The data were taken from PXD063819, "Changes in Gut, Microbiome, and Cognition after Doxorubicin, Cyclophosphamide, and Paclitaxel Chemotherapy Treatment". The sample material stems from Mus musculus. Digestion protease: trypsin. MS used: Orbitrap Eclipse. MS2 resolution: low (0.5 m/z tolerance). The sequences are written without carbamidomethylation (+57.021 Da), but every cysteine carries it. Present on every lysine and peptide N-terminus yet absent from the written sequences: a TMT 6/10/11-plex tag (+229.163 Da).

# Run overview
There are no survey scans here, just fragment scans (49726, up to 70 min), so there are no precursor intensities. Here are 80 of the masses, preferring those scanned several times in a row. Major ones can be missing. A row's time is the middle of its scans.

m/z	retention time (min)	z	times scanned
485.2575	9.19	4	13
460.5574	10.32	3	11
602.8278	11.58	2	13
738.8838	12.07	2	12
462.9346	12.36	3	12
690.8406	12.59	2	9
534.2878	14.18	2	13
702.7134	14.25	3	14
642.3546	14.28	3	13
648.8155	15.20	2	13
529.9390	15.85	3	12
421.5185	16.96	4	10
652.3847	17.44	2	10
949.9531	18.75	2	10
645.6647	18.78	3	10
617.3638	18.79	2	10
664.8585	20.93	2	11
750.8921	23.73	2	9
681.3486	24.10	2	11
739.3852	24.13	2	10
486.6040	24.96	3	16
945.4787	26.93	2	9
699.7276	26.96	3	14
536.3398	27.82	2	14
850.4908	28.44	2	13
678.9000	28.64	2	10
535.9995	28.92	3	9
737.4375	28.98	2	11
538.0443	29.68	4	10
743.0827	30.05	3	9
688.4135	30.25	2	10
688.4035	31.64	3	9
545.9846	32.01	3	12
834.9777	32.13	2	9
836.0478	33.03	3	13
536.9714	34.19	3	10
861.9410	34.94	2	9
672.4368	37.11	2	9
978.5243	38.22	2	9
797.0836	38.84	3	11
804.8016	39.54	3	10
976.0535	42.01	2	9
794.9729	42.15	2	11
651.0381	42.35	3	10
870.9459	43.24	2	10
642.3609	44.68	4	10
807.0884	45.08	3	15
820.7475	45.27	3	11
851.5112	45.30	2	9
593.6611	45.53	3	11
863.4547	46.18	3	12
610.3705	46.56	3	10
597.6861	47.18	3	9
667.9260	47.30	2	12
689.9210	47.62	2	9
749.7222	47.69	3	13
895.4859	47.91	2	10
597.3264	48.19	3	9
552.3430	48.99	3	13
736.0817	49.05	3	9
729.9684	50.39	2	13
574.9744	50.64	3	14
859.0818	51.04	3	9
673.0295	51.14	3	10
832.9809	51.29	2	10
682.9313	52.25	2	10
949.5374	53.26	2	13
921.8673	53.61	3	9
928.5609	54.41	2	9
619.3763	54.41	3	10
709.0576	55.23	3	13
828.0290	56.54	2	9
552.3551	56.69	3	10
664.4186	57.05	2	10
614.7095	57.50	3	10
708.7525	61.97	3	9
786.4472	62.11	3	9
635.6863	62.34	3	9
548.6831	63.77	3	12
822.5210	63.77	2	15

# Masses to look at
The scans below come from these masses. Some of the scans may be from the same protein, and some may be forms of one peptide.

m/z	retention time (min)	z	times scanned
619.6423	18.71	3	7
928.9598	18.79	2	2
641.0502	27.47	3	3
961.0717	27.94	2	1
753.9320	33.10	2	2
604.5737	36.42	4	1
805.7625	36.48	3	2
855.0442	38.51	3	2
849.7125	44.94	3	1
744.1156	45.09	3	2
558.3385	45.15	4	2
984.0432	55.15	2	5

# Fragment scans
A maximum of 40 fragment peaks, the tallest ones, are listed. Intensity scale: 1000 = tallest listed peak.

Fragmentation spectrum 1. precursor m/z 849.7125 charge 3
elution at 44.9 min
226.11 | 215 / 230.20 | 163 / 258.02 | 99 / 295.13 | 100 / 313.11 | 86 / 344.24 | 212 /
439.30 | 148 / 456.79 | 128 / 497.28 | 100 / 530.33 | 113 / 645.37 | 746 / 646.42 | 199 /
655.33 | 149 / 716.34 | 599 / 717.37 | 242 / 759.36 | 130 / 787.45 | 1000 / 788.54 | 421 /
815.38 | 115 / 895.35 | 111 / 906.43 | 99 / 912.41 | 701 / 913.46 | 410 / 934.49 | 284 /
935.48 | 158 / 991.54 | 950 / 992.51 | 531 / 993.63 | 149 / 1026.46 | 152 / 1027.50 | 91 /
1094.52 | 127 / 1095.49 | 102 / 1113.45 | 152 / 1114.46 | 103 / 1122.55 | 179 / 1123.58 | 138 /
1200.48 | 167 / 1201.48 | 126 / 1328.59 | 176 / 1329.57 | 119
Marked peaks:
ion	m/z
b1	344.24
y3	439.30
y7++	456.79
b2	530.33
b3	645.37
b3 iso1	646.42
y5	655.33
b4	716.34
b4 iso1	717.37
b5	787.45
b5 iso1	788.54
y6	815.38
y7-NH3	895.35
y7	912.41
y7 iso1	913.46
b6	934.49
b6 iso1	935.48
b7	991.54
b7 iso1	992.51
y8	1026.46
y8 iso1	1027.50
a8	1094.52
y9	1113.45
y9 iso1	1114.46
b8	1122.55
b8 iso1	1123.58
y10	1200.48
y10 iso1	1201.48
y12	1328.59
y12 iso1	1329.57
Best candidate: NWDAAFGMPGASSNPCSETYR (99%)

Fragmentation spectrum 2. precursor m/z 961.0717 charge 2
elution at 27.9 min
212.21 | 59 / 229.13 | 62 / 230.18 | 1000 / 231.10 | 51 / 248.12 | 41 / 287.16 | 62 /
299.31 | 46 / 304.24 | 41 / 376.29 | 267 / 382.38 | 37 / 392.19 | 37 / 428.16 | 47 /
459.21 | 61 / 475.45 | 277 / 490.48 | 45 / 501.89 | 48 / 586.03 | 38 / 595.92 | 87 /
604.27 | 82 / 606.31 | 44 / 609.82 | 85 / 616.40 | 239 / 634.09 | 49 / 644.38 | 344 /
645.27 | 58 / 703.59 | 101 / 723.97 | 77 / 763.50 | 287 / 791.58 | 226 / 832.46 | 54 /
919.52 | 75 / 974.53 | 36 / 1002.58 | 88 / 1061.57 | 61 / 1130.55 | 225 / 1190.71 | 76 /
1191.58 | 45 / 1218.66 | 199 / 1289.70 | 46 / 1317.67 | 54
Marked peaks:
ion	m/z
b1	287.16
y1	376.29
y2	475.45
b5++	501.89
y3	604.27
b7++	609.82
a2	616.40
b2	644.38
b2 iso1	645.27
y4	703.59
b9++	723.97
a3	763.50
b3	791.58
y5	832.46
y6	919.52
a5	974.53
b5	1002.58
a6	1061.57
y8	1130.55
a7	1190.71
b7	1218.66
a8	1289.70
b8	1317.67
Best candidate: GKFPNSEVEVK (99%)

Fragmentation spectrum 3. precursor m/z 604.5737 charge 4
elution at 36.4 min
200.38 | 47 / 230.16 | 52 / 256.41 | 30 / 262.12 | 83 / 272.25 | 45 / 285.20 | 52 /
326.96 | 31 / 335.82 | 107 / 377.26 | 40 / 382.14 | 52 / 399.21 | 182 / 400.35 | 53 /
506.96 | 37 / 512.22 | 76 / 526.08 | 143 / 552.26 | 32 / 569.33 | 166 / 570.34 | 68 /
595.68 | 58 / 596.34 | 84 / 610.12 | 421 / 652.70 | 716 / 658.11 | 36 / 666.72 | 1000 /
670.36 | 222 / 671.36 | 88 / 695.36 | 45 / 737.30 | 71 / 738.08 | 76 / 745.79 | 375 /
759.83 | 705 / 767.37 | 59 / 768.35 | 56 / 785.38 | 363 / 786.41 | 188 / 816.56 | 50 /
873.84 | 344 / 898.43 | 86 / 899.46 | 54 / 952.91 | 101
Marked peaks:
ion	m/z
y2	262.12
y5++	285.20
y6++	335.82
b1	377.26
y3-NH3	382.14
y3	399.21
y3 iso1	400.35
y4	512.22
b8++	526.08
y5-NH3	552.26
y5	569.33
y5 iso1	570.34
b10++	610.12
b11++	666.72
y6	670.36
y6 iso1	671.36
b12++	759.83
y7-H2O	767.37
y7	785.38
y7 iso1	786.41
b14++	873.84
y8	898.43
y8 iso1	899.46
b16++	952.91
Best candidate: FSTGGTNRPAIWIDTGIHSR (99%)

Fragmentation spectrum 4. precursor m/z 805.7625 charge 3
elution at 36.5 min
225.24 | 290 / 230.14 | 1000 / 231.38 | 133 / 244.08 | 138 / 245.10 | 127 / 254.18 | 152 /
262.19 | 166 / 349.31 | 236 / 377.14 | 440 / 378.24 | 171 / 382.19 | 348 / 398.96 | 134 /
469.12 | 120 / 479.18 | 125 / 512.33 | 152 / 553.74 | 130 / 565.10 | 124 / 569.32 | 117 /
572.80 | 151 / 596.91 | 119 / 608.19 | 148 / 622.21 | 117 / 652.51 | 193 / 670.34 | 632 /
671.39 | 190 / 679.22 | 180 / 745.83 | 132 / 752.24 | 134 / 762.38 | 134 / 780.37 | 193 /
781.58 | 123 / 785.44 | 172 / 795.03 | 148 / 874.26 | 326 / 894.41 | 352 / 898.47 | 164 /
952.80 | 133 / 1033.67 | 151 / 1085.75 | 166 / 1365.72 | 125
Same neutral mass as scan 3, at another charge and at about the same time. Shared peaks include scan 3's b16++, y2, y3, y4, y5, y6, y7 and y8.
Marked peaks:
ion	m/z
y2-H2O	244.08
y2	262.19
a1	349.31
b1	377.14
y3-NH3	382.19
y3	398.96
y4	512.33
b3	565.10
y5	569.32
b4	622.21
y6	670.34
y6 iso1	671.39
b5	679.22
b6-H2O	762.38
b6	780.37
y7	785.44
b7	894.41
y8	898.47
b16++	952.80
y12	1365.72
Best candidate: FSTGGTNRPAIWIDTGIHSR (99%)

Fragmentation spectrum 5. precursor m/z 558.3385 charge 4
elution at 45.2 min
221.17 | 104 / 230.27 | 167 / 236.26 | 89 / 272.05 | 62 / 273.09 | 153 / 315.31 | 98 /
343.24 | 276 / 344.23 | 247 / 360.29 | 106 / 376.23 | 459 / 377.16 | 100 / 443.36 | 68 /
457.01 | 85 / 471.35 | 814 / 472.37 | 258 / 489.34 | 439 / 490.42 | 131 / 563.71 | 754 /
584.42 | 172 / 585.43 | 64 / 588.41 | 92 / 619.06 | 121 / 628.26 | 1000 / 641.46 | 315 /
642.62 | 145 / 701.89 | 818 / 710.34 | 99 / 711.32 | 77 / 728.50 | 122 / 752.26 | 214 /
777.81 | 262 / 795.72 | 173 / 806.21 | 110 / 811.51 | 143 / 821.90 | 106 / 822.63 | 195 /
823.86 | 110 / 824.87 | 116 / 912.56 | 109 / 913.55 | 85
Marked peaks:
ion	m/z
a1	315.31
b1	343.24
y1	376.23
y1 iso1	377.16
a2	443.36
y6++	457.01
b2	471.35
y2	489.34
y2 iso1	490.42
y8++	563.71
b3	584.42
b3 iso1	585.43
y3	588.41
y9-H2O++	619.06
y9++	628.26
b4	641.46
b4 iso1	642.62
y10++	701.89
b5	728.50
y11++	752.26
y12++	795.72
b6-H2O	811.51
b13++	821.90
y6	912.56
Best candidate: IQIGSTFEGRPINVLK (99%)

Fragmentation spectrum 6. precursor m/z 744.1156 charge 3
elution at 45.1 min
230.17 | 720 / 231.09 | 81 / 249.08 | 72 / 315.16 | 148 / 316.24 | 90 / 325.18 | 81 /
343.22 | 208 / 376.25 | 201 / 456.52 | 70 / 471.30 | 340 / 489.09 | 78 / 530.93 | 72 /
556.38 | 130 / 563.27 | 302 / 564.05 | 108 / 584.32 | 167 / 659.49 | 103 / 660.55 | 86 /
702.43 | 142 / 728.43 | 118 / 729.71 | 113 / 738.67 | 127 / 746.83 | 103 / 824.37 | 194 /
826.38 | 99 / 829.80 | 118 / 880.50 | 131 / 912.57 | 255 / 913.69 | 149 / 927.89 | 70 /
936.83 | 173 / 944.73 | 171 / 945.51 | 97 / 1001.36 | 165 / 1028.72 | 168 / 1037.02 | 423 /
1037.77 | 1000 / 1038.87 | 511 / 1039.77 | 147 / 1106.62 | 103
Same neutral mass as scan 5, at another charge and at about the same time. Recurring here: that scan's b1, b2, b3, b5, y1, y6 and y8++.
Marked peaks:
ion	m/z
a1	315.16
b1	343.22
y1	376.25
b2	471.30
y12+++	530.93
a3	556.38
y8++	563.27
b3	584.32
y4	702.43
b5	728.43
y13++	824.37
y14++	880.50
y6	912.57
y6 iso1	913.69
b15++	927.89
y15++	944.73
Best candidate: IQIGSTFEGRPINVLK (99%)

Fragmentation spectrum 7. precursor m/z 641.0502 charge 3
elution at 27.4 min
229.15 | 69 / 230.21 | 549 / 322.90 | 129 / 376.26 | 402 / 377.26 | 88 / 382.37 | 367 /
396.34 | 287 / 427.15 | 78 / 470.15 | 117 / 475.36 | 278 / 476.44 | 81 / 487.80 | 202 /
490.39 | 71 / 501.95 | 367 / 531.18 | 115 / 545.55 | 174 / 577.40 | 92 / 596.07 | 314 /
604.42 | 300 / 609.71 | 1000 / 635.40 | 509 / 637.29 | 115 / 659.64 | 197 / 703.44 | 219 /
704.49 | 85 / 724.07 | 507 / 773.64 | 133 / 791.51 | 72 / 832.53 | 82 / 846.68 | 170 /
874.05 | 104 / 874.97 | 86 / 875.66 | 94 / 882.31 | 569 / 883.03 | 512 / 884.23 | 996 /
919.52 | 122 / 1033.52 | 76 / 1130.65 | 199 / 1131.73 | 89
The same neutral mass as scan 2, in a different charge state. Shared peaks include that scan's b9++, y1, y2, y3, y4, y5, y6 and y8.
Marked peaks:
ion	m/z
y2-H2O++	229.15
b2++	322.90
y1	376.26
y1 iso1	377.26
b3++	396.34
y2	475.36
y2 iso1	476.44
b5++	501.95
b6++	545.55
y3	604.42
b7++	609.71
parent-H2O+++	635.40
b8++	659.64
y4	703.44
y4 iso1	704.49
b9++	724.07
b10++	773.64
b3	791.51
y5	832.53
y6	919.52
y7	1033.52
y8	1130.65
y8 iso1	1131.73
Best candidate: GKFPNSEVEVK (99%)

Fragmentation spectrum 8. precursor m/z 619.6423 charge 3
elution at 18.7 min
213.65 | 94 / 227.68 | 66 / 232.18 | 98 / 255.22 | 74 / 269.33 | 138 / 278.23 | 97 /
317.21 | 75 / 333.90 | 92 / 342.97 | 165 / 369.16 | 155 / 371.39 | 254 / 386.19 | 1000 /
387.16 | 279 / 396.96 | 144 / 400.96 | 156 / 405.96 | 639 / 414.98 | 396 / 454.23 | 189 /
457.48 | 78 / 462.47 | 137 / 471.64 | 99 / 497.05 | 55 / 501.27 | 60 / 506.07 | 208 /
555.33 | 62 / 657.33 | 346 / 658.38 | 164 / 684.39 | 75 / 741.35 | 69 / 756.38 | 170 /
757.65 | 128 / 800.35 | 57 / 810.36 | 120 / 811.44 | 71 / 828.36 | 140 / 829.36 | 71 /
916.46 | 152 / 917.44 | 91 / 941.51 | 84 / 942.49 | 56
Marked peaks:
ion	m/z
b2++	227.68
b3++	278.23
b1	317.21
b4++	342.97
y3-NH3	369.16
b5++	371.39
y3	386.19
y3 iso1	387.16
b6++	414.98
b2	454.23
b7-H2O++	462.47
b7++	471.64
y4	501.27
b3	555.33
y6	657.33
y6 iso1	658.38
b4	684.39
b5	741.35
y7	756.38
a6	800.35
b6-H2O	810.36
b6-H2O iso1	811.44
b6	828.36
b6 iso1	829.36
y8	916.46
y8 iso1	917.44
b7	941.51
b7 iso1	942.49
Best candidate: SHTEGSLCVGVDPNR (99%)

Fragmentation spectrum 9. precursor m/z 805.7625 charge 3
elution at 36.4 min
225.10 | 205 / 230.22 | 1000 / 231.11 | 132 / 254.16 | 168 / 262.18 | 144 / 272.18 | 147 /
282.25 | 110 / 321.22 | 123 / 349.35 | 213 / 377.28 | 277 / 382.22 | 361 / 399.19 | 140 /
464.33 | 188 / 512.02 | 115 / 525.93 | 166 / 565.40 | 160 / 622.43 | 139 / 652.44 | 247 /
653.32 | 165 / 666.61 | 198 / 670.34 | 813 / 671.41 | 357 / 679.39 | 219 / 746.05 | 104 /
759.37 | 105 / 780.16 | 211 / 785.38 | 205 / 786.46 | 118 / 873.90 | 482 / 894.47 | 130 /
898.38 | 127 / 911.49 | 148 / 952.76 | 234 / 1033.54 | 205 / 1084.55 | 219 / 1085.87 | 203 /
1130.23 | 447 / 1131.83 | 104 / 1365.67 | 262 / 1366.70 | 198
The same precursor as scan 4 and at about the same time. Recurring here: that scan's b7, b16++, y2, y3, y6, y7, y8 and y12.
Marked peaks:
ion	m/z
y2	262.18
b1	377.28
y3-NH3	382.22
y3	399.19
b2	464.33
b8++	525.93
b3	565.40
b4	622.43
y6-H2O	652.44
b11++	666.61
y6	670.34
y6 iso1	671.41
b5	679.39
b12++	759.37
y7	785.38
y7 iso1	786.46
b14++	873.90
b7	894.47
y8	898.38
b16++	952.76
b8-NH3	1033.54
y9	1084.55
y12	1365.67
y12 iso1	1366.70
Best candidate: FSTGGTNRPAIWIDTGIHSR (99%)

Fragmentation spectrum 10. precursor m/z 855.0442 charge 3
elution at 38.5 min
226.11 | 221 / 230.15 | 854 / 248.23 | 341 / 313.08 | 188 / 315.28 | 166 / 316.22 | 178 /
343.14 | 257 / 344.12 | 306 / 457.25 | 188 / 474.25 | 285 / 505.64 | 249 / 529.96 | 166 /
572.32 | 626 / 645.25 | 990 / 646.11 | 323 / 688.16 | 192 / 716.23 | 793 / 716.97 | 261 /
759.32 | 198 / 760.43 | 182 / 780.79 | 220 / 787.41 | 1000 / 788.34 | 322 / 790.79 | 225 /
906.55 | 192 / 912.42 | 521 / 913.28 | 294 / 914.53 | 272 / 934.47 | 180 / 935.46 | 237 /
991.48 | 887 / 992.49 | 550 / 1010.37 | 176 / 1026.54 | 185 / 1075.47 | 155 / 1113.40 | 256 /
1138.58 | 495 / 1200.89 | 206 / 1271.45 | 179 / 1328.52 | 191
Relative to scan 1, the neutral mass is about 16.00 Da heavier. Recurring here: scan 1's b4, b5, b6, b7, y7, y8, y9 and y12. Moved by the same mass: scan 1's b8 to 1138.58.
Marked peaks:
ion	m/z
a1	316.22
b1	344.12
b3	645.25
b3 iso1	646.11
b4	716.23
b12-H2O++	716.97
a5	759.32
b5	787.41
b5 iso1	788.34
a6	906.55
y7	912.42
y7 iso1	913.28
b6	934.47
b7	991.48
b7 iso1	992.49
y8	1026.54
y9	1113.40
b8	1138.58
y11	1271.45
y12	1328.52
Best candidate: NWDAAFGM(ox)PGASSNPCSETYR (99%)

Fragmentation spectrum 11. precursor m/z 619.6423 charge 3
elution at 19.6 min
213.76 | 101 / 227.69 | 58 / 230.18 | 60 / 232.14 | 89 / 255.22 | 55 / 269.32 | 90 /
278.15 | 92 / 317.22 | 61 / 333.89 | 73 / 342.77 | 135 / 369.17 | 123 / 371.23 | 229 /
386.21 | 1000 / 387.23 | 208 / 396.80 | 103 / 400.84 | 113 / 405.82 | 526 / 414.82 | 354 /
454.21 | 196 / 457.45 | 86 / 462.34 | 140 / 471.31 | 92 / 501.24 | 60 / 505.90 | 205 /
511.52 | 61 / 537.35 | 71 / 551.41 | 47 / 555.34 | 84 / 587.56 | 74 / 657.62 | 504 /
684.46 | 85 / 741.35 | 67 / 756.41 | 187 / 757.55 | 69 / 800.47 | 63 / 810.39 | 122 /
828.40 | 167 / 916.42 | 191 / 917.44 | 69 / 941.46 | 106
The same precursor as scan 8. The peaks in common include that scan's b6, b6++, b7, b7++, y3, y4, y7 and y8.
Marked peaks:
ion	m/z
b2++	227.69
b3++	278.15
b1	317.22
b4++	342.77
y3-NH3	369.17
b5++	371.23
y3	386.21
y3 iso1	387.23
b6-H2O++	405.82
b6++	414.82
b2	454.21
b7-H2O++	462.34
b7++	471.31
y4	501.24
b3-H2O	537.35
b8++	551.41
b3	555.34
y11++	587.56
b4	684.46
b5	741.35
y7	756.41
y7 iso1	757.55
a6	800.47
b6-H2O	810.39
b6	828.40
y8	916.42
y8 iso1	917.44
b7	941.46
Best candidate: SHTEGSLCVGVDPNR (99%)

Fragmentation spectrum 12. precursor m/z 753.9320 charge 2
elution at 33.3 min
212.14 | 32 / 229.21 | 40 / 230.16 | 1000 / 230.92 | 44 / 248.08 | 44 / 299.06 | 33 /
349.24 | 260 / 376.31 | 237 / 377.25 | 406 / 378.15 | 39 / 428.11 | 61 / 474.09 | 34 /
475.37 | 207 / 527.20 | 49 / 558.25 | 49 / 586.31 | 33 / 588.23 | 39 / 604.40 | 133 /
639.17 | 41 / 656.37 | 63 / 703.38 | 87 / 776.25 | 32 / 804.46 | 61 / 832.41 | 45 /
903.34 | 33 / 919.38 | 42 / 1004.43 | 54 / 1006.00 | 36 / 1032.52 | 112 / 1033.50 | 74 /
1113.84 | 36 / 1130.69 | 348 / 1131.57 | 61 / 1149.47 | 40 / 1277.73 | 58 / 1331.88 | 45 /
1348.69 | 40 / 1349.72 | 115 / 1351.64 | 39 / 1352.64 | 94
Relative to scan 7, the neutral mass is about 414.28 Da lighter. Recurring here: scan 7's y1, y2, y3, y4, y5 and y8. Moved by the same mass: that scan's b3 to 377.25 (b1 here).
Marked peaks:
ion	m/z
a1	349.24
y1	376.31
b1	377.25
b1 iso1	378.15
y2	475.37
y3-H2O	586.31
b3	588.23
y3	604.40
y4	703.38
b5	804.46
y5	832.41
b6	903.34
a7	1004.43
b7	1032.52
y8	1130.69
b8	1131.57
Best candidate: FPNSEVEVK (99%)

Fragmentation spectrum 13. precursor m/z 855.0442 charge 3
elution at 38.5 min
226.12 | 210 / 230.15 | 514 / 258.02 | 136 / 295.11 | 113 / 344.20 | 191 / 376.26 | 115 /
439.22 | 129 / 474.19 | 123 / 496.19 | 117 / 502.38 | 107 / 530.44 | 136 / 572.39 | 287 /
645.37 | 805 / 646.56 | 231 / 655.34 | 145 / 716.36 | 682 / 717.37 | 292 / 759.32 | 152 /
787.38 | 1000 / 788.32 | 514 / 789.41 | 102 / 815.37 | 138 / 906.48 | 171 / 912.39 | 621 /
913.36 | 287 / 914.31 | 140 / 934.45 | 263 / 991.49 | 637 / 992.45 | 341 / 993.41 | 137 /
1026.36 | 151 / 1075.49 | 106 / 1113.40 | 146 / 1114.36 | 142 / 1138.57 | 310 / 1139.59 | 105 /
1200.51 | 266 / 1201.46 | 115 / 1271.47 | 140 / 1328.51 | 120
The same precursor as scan 10 and at about the same time. Recurring here: scan 10's b5, b6, b7, b8, y7, y8, y11 and y12.
Marked peaks:
ion	m/z
b1	344.20
y3	439.22
a2	502.38
b3	645.37
b3 iso1	646.56
y5	655.34
b4	716.36
b4 iso1	717.37
b5	787.38
b5 iso1	788.32
y6	815.37
a6	906.48
y7	912.39
y7 iso1	913.36
b6	934.45
b7	991.49
b7 iso1	992.45
y8	1026.36
y9 or b19++	1113.40
b8	1138.57
b8 iso1	1139.59
y10	1200.51
y10 iso1	1201.46
y11	1271.47
y12	1328.51
Best candidate: NWDAAFGM(ox)PGASSNPCSETYR (99%)

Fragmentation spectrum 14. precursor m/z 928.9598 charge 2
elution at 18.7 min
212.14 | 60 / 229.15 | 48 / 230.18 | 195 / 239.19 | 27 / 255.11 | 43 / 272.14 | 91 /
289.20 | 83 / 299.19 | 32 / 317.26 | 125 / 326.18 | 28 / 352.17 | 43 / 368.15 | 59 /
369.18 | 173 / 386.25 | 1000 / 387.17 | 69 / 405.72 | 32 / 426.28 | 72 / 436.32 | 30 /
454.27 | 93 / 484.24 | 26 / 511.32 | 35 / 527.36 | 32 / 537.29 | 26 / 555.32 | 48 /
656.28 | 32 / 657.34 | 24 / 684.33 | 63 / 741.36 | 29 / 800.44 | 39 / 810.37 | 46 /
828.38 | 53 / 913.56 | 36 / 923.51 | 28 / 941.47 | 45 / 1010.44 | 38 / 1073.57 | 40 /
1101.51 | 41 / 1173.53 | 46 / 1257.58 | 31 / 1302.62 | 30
Same neutral mass as scan 8, in a different charge state and at about the same time. Shared peaks include scan 8's b2, b3, b4, b5, b6, b7, y3 and y6.
Marked peaks:
ion	m/z
y2-NH3	272.14
y2 or a1	289.20
b1	317.26
y3-H2O	368.15
y3-NH3	369.18
y3	386.25
y3 iso1	387.17
a2	426.28
b2-H2O	436.32
b2	454.27
y4-NH3	484.24
a3	527.36
b3-H2O	537.29
b3	555.32
a4	656.28
y6	657.34
b4	684.33
b5	741.36
a6	800.44
b6-H2O	810.37
b6	828.38
a7	913.56
b7-H2O	923.51
b7	941.47
a8	1073.57
b8	1101.51
y11	1173.53
b10	1257.58
y12	1302.62
Best candidate: SHTEGSLCVGVDPNR (99%)

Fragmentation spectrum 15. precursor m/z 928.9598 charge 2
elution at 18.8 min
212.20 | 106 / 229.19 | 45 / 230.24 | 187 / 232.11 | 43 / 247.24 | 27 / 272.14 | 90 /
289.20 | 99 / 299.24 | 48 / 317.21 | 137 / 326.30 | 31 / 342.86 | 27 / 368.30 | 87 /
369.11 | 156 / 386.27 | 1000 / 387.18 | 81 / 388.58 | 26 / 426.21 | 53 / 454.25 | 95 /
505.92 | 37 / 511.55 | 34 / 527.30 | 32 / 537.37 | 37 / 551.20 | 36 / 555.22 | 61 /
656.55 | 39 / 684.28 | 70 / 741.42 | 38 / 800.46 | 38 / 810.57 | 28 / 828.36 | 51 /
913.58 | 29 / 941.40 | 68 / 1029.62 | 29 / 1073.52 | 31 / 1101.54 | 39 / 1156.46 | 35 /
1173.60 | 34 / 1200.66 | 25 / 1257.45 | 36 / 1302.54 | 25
The same precursor as scan 14 and at about the same time. Shared peaks include scan 14's b5, b6, b7, b8, b10, y3, y11 and y12.
Marked peaks:
ion	m/z
y2-NH3	272.14
y2 or a1	289.20
b1	317.21
y3-H2O	368.30
y3-NH3	369.11
y3	386.27
y3 iso1	387.18
a2	426.21
b2	454.25
a3	527.30
b3-H2O	537.37
b3	555.22
b4	684.28
b5	741.42
a6	800.46
b6-H2O	810.57
b6	828.36
a7	913.58
b7	941.40
y9	1029.62
a8	1073.52
b8	1101.54
y11-NH3	1156.46
y11	1173.60
b9	1200.66
b10	1257.45
y12	1302.54
Best candidate: SHTEGSLCVGVDPNR (99%)

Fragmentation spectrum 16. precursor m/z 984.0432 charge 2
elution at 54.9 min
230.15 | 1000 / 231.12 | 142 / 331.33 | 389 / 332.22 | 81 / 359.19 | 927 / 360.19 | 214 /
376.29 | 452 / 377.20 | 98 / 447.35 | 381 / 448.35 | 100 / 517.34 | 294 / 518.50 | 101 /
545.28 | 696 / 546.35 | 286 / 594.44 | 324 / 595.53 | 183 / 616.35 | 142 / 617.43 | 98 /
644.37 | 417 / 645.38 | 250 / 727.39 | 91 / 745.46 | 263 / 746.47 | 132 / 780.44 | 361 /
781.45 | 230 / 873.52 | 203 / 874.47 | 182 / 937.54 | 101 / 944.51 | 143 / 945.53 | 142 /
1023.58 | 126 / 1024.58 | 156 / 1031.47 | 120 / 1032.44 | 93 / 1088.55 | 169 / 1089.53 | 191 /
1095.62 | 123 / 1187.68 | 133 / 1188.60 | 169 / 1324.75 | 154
Marked peaks:
ion	m/z
a1	331.33
b1	359.19
b1 iso1	360.19
y1	376.29
y1 iso1	377.20
y2	447.35
y2 iso1	448.35
a2	517.34
b2	545.28
b2 iso1	546.35
y3	594.44
a3	616.35
b3	644.37
b4-H2O	727.39
b4	745.46
b4 iso1	746.47
y4	780.44
y4 iso1	781.45
b5	873.52
b6	944.51
y7	1023.58
b7	1031.47
b7 iso1	1032.44
b8	1088.55
b9	1187.68
Best candidate: EWVTQASGVWFAK (99%)

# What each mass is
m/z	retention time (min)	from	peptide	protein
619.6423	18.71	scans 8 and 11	SHTEGSLCVGVDPNR	Cpa1
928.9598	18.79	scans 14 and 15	SHTEGSLCVGVDPNR	Cpa1
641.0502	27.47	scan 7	GKFPNSEVEVK	Cpa1
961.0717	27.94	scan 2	GKFPNSEVEVK	Cpa1
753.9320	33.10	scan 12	FPNSEVEVK	Cpa1
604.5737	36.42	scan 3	FSTGGTNRPAIWIDTGIHSR	Cpa1
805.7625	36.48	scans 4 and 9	FSTGGTNRPAIWIDTGIHSR	Cpa1
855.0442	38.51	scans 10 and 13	NWDAAFGM(ox)PGASSNPCSETYR	Cpa1
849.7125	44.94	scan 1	NWDAAFGMPGASSNPCSETYR	Cpa1
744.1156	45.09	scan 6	IQIGSTFEGRPINVLK	Cpa1
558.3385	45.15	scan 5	IQIGSTFEGRPINVLK	Cpa1
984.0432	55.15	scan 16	EWVTQASGVWFAK	Cpa1

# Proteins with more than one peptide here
- Scans 1, 2, 3, 4, 5, 6, 7, 8, 9, 10, 11, 12, 13, 14, 15 and 16: 7 peptides of Carboxypeptidase A1 (Cpa1, Q7TPZ8). These scans cover residues 146-194 and 241-287 of its 419 residues.